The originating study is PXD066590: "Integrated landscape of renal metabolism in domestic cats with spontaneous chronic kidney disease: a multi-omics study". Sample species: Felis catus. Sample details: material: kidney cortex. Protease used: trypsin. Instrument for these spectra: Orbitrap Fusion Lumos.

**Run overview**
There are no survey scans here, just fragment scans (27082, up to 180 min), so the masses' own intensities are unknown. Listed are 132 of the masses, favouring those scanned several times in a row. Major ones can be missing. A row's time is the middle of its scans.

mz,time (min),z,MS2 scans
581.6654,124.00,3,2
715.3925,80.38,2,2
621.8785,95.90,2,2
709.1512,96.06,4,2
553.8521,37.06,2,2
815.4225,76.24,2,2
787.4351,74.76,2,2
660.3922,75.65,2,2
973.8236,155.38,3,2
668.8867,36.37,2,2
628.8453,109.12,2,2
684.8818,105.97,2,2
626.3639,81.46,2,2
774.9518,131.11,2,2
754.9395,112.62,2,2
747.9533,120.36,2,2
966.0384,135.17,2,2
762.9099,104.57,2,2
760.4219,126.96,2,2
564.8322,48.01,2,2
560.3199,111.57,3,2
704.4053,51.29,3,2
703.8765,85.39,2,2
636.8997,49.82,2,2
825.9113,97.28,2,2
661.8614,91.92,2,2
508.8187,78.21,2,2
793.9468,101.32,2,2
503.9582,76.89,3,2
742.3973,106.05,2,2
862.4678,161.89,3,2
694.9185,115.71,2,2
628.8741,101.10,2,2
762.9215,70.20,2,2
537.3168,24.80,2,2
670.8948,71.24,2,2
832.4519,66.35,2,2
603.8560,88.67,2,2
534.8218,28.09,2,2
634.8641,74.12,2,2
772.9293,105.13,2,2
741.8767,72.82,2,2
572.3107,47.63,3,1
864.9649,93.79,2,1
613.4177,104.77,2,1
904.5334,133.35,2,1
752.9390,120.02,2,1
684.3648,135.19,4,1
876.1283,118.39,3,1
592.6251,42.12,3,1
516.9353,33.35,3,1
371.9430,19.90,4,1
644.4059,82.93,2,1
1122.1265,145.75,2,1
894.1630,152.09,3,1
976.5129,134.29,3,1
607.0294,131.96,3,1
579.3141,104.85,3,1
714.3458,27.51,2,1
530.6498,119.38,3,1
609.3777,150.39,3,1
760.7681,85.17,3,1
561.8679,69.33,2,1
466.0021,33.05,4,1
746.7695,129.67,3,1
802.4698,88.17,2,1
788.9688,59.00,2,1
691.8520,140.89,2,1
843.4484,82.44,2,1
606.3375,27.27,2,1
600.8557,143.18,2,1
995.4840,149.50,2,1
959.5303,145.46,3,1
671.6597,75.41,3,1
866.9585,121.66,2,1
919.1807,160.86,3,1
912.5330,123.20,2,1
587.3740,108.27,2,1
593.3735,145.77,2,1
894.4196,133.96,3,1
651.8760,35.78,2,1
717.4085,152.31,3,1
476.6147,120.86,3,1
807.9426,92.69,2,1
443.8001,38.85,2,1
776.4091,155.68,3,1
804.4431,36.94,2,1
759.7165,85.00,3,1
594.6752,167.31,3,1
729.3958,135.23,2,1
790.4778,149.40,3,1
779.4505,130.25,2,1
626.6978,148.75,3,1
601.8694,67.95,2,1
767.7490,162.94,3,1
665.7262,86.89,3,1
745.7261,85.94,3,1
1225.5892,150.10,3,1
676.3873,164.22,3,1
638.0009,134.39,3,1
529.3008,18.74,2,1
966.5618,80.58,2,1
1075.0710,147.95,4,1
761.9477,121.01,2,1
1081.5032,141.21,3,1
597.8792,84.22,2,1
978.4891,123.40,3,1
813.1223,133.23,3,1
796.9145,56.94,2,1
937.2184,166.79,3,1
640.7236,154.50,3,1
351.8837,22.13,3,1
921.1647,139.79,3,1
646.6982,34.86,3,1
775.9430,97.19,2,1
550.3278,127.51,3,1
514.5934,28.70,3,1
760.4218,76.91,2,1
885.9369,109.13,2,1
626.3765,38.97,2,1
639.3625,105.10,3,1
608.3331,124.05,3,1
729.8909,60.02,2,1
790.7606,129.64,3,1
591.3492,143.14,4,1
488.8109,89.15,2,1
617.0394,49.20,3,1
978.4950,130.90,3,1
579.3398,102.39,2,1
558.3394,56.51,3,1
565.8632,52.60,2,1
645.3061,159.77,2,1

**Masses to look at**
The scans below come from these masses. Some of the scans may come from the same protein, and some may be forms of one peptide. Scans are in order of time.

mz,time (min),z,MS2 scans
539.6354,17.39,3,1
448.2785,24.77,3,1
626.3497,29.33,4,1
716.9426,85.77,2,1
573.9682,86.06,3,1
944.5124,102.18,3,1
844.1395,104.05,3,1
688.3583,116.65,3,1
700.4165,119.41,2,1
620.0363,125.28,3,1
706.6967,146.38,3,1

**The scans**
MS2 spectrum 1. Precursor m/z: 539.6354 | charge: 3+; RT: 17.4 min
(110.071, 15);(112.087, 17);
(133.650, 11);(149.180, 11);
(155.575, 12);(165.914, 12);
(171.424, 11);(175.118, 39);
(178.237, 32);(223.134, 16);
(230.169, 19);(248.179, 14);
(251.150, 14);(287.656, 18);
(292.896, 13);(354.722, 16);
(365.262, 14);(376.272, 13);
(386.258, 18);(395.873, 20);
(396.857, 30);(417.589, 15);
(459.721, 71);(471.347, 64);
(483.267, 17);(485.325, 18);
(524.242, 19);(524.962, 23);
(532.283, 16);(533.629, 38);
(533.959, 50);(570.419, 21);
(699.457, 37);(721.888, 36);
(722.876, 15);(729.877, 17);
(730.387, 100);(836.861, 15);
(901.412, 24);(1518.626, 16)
Candidate: IK(+229.16)VENTEENRR, probability 99%
Source protein: Fructose-bisphosphate aldolase (ALDOB, A0ABI7WN22)
Peaks accounted for:
112.087  imm(R-NH3)
175.118  y1
223.134  y3 2+
230.169  cleaved tag
287.656  y4 2+
459.721  y7 2+
471.347  b2
524.242  y8 2+
533.629  prec-H2O 3+
533.959  prec-NH3 3+
570.419  b3
699.457  b4
721.888  b10 2+
901.412  y7-NH3

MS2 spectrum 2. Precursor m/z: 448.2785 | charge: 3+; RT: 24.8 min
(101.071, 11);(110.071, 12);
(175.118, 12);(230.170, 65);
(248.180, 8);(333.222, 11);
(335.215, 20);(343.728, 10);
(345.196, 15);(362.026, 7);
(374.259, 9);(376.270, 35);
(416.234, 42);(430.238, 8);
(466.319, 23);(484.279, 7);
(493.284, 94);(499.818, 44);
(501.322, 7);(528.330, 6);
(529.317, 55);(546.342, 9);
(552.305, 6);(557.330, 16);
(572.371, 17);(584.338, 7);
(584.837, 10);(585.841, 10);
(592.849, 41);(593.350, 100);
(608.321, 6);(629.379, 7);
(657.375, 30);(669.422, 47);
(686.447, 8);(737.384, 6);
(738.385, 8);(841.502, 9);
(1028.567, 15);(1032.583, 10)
Candidate: (+229.16)-DALQPGRK(+229.16), probability 95%
Source protein: Fructose-1,6-bisphosphatase 1 (FBP1, A0ABI7WF20)
Peaks accounted for:
101.071  imm(Q)
230.170  cleaved tag
335.215  y4-NH3 2+
343.728  y4 2+
345.196  b1
376.270  y1
416.234  b2
484.279  b7 2+
499.818  y7 2+
501.322  a3
529.317  b3
572.371  y3-NH3
629.379  a4
657.375  b4
669.422  y4-NH3
686.447  y4

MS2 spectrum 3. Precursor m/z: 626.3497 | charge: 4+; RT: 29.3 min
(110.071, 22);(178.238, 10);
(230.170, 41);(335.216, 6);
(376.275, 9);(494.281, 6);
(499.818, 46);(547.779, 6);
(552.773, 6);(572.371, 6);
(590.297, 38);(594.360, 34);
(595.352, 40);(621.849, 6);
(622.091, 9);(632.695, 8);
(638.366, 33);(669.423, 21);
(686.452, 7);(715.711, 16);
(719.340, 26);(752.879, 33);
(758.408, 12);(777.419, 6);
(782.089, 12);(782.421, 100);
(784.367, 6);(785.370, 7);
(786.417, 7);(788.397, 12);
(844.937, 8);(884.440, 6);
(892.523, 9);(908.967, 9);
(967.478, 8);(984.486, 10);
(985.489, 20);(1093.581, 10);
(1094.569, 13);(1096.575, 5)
Against scan 2, the neutral mass is about 1159.56 Da heavier. Shared peaks include that scan's y1, y4 and y7 2+.
Candidate: (+229.16)-SSADEPSEK(+229.16)DALQPGRK(+229.16), probability 99%
Source protein: Fructose-1,6-bisphosphatase 1 (FBP1, A0ABI7WF20)
Peaks accounted for:
230.170  cleaved tag
335.216  y4-NH3 2+
376.275  y1
499.818  y7 2+
572.371  y3-NH3
590.297  b4
595.352  y12 3+
621.849  prec-H2O 4+
622.091  prec-NH3 4+
638.366  y13 3+
669.423  y4-NH3
686.452  y4
719.340  b5
752.879  b10 2+
786.417  internal PSEK(+229.16)D
788.397  b11 2+
844.937  b12 2+
892.523  y12 2+
908.967  b13 2+

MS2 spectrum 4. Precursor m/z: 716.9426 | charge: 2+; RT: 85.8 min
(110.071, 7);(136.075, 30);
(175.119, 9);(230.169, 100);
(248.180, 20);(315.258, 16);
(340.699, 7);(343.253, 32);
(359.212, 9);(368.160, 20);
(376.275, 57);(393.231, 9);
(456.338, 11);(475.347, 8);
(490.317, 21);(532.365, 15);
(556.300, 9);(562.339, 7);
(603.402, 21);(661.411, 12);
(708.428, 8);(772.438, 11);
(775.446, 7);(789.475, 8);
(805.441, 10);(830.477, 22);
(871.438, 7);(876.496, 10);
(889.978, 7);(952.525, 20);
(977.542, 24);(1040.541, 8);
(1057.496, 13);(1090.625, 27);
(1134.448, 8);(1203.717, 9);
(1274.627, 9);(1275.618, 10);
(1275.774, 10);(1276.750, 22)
Candidate: (+229.16)-ILTTGDINK(+229.16), probability 99%
Source protein: EF-hand domain-containing protein (SLC25A24, A0ABI7Y9C3)
Peaks accounted for:
230.169  cleaved tag
315.258  a1
343.253  b1
376.275  y1
456.338  b2
490.317  y2
603.402  y3
708.428  prec-NH3 2+
775.446  y5
830.477  b6
876.496  y6
977.542  y7
1090.625  y8

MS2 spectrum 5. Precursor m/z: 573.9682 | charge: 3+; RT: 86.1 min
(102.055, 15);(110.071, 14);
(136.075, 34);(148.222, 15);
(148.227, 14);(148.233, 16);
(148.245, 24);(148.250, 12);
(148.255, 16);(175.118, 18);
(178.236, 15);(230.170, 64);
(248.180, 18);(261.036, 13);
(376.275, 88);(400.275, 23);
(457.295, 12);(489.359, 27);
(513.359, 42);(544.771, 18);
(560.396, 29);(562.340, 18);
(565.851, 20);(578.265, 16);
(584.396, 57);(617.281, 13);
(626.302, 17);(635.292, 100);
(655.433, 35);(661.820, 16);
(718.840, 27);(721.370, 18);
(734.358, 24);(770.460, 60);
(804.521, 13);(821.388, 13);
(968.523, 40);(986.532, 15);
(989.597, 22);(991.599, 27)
Candidate: (+229.16)-GILAADESVGTMGNR, probability 99%
Source protein: Fructose-bisphosphate aldolase (ALDOB, A0ABI7WN22)
Peaks accounted for:
102.055  imm(E)
175.118  y1
230.170  cleaved tag
400.275  b2
513.359  b3
578.265  y5
584.396  b4
617.281  y6-H2O
635.292  y6
655.433  b5
734.358  y7
770.460  b6
821.388  y8
968.523  b8-H2O
986.532  b8

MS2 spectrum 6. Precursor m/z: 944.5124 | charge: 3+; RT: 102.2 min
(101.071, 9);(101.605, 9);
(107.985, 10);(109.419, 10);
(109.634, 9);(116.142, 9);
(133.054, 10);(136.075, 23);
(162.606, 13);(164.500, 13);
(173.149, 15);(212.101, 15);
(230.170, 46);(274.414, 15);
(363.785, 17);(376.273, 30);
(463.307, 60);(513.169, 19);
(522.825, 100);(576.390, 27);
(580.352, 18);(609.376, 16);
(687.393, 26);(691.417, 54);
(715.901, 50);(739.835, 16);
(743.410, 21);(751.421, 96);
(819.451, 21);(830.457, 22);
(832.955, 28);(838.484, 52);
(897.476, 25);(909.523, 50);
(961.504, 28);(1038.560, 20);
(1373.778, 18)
Candidate: no reliable match
Some peaks fit a peptide that may have been co-isolated: (+229.16)-K(+229.16)QTIDNSQGAYQEAFDISK(+229.16) [z=3] - y1 376.273, y2 463.307, y3 576.390, y4 691.417, y5 838.484, y6 909.523, y7 1038.560, b8 1373.778

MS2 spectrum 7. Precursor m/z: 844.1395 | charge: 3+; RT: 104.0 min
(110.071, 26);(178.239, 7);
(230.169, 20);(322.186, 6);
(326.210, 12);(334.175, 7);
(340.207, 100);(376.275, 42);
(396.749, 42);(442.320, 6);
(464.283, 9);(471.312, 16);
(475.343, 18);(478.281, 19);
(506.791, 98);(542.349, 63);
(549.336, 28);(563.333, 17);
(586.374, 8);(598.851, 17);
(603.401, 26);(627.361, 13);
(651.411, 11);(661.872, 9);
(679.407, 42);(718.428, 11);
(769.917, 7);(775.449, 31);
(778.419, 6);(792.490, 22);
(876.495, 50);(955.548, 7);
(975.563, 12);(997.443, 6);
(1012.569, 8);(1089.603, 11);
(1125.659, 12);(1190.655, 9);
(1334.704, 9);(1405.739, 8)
Candidate: (+229.16)-AGIAHLYGIAGSTNVTGDQVK(+229.16), probability 99%
Source protein: Fructose-1,6-bisphosphatase 1 (FBP1, A0ABI7WF20)
Peaks accounted for:
110.071  imm(H)
230.169  cleaved tag
322.186  internal IAH
334.175  internal LYG
340.207  b5 2+
376.275  y1
396.749  b6 2+
471.312  b3
475.343  y2
478.281  b7 2+
506.791  b8 2+
542.349  b4
563.333  b9 2+
586.374  y3-NH3
598.851  b10 2+
603.401  y3
627.361  b11 2+
651.411  a5
661.872  b12-H2O 2+
679.407  b5
718.428  y4
769.917  b14-NH3 2+
775.449  y5
778.419  b14 2+
792.490  b6
876.495  y6
955.548  b7
975.563  y7
1012.569  b8
1089.603  y8
1125.659  b9
1190.655  y9
1334.704  y11
1405.739  y12

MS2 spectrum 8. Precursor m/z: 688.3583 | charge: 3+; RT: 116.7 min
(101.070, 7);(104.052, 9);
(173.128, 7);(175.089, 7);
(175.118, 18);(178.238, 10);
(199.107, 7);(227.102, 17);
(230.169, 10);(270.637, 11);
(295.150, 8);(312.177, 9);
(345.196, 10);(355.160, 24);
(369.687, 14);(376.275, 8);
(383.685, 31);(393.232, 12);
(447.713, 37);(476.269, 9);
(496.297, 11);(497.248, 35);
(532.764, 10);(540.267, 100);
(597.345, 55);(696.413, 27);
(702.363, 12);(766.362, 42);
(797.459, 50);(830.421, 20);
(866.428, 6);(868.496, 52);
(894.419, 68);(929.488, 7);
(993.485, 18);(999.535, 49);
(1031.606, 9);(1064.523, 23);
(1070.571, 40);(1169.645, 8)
Candidate: (+229.16)-YM(+15.99)PEQVAMATVTALHR, probability 99%
Source protein: Fructose-bisphosphate aldolase (ALDOB, A0ABI7WN22)
Peaks accounted for:
101.070  imm(Q)
104.052  imm(M)
175.118  y1
199.107  internal PE-CO
227.102  internal PE
230.169  cleaved tag
295.150  y2-NH3
312.177  y2
355.160  internal PEQ
393.232  b1
476.269  b2-CH4SO
496.297  y4
540.267  b2
597.345  y5
696.413  y6
702.363  b4-CH4SO
766.362  b4
797.459  y7
830.421  b5-CH4SO
866.428  a5
868.496  y8
894.419  b5
929.488  b6-CH4SO
993.485  b6
999.535  y9
1064.523  b7
1070.571  y10
1169.645  y11

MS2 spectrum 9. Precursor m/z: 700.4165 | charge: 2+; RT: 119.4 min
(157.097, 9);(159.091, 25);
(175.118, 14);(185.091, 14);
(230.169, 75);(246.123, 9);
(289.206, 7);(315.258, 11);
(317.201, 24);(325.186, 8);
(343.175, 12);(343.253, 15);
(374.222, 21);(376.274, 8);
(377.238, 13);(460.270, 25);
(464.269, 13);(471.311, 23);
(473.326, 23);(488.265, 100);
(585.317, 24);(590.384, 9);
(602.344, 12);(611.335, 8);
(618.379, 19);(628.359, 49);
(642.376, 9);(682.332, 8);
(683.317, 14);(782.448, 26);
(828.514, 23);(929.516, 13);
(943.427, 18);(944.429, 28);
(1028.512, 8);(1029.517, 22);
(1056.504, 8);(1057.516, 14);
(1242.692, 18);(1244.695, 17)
Candidate: (+229.16)-LQFPLPTAQR, probability 99%
Source protein: Galactokinase 1 (GALK1, A0ABI8ADP9)
Peaks accounted for:
175.118  y1
230.169  cleaved tag
315.258  a1
343.253  b1
471.311  b2
590.384  a3
618.379  b3
782.448  y7
828.514  b5
929.516  y8

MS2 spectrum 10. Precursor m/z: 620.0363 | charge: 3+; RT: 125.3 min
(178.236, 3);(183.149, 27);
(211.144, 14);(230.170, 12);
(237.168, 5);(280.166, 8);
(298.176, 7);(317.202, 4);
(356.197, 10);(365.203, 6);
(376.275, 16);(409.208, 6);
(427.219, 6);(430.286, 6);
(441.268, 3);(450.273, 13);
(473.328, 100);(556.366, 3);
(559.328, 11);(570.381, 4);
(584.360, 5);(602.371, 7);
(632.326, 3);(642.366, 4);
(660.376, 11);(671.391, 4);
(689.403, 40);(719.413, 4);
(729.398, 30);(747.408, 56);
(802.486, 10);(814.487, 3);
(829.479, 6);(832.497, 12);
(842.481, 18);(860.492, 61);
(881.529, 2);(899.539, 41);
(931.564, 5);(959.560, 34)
Candidate: (+229.16)-SLETSLVPLSEPK(+229.16), probability 99%
Source protein: Galactokinase 1 (GALK1, A0ABI8ADP9)
Peaks accounted for:
183.149  internal PL-CO
211.144  internal PL
230.170  cleaved tag
237.168  y2 2+
280.166  internal PLS-H2O
298.176  internal PLS
317.202  b1
376.275  y1
427.219  internal PLSE
430.286  b2
441.268  y6-H2O 2+
450.273  y6 2+
473.328  y2
559.328  b3
584.360  y3-H2O
602.371  y3
642.366  b4-H2O
660.376  b4
671.391  y4-H2O
689.403  y4
719.413  a5
729.398  b5-H2O
747.408  b5
802.486  y5
832.497  a6
842.481  b6-H2O
860.492  b6
881.529  y6-H2O
899.539  y6
931.564  a7
959.560  b7

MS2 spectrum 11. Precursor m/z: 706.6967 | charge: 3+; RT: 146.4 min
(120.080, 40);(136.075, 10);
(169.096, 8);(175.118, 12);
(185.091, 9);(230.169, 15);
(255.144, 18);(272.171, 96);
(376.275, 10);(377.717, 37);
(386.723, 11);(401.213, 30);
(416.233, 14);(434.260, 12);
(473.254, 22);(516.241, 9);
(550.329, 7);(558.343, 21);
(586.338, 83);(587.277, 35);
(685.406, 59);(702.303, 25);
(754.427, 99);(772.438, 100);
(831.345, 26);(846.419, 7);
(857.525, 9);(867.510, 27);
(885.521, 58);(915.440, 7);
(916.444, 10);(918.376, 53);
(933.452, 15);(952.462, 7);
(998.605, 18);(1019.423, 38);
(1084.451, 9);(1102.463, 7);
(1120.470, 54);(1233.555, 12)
Candidate: (+229.16)-ADGLVSLLTTSEDADEPR, probability 99%
Source protein: Galactokinase 1 (GALK1, A0ABI8ADP9)
Peaks accounted for:
175.118  y1
230.169  cleaved tag
255.144  y2-NH3
272.171  y2
401.213  y3
416.233  b2
473.254  b3
516.241  y4
558.343  a4
586.338  b4
587.277  y5
685.406  b5
702.303  y6
754.427  b6-H2O
772.438  b6
831.345  y7
857.525  a7
867.510  b7-H2O
885.521  b7
918.376  y8
998.605  b8
1019.423  y9
1102.463  y10-H2O
1120.470  y10
1233.555  y11

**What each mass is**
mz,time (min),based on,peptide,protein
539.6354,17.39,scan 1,IK(+229.16)VENTEENRR,ALDOB
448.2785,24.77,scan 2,(+229.16)-DALQPGRK(+229.16),FBP1
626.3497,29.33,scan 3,(+229.16)-SSADEPSEK(+229.16)DALQPGRK(+229.16),FBP1
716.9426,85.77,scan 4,(+229.16)-ILTTGDINK(+229.16),SLC25A24
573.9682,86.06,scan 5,(+229.16)-GILAADESVGTMGNR,ALDOB
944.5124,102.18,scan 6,unknown,-
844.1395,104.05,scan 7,(+229.16)-AGIAHLYGIAGSTNVTGDQVK(+229.16),FBP1
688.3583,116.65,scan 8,(+229.16)-YM(+15.99)PEQVAMATVTALHR,ALDOB
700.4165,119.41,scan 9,(+229.16)-LQFPLPTAQR,GALK1
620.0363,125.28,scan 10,(+229.16)-SLETSLVPLSEPK(+229.16),GALK1
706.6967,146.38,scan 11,(+229.16)-ADGLVSLLTTSEDADEPR,GALK1

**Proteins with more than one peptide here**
- Scans 1, 5 and 8: 3 peptides of Fructose-bisphosphate aldolase (ALDOB, A0ABI7WN22). These scans cover residues 57-71, 75-85 and 272-287 of its 392 residues.
- Scans 2, 3 and 7: 3 peptides of Fructose-1,6-bisphosphatase 1 (FBP1, A0ABI7WF20). These scans cover residues 52-72 and 143-159 of its 338 residues.
- Scans 9, 10 and 11: 3 peptides of Galactokinase 1 (GALK1, A0ABI8ADP9). These scans cover residues 222-239, 241-250 and 358-370 of its 604 residues.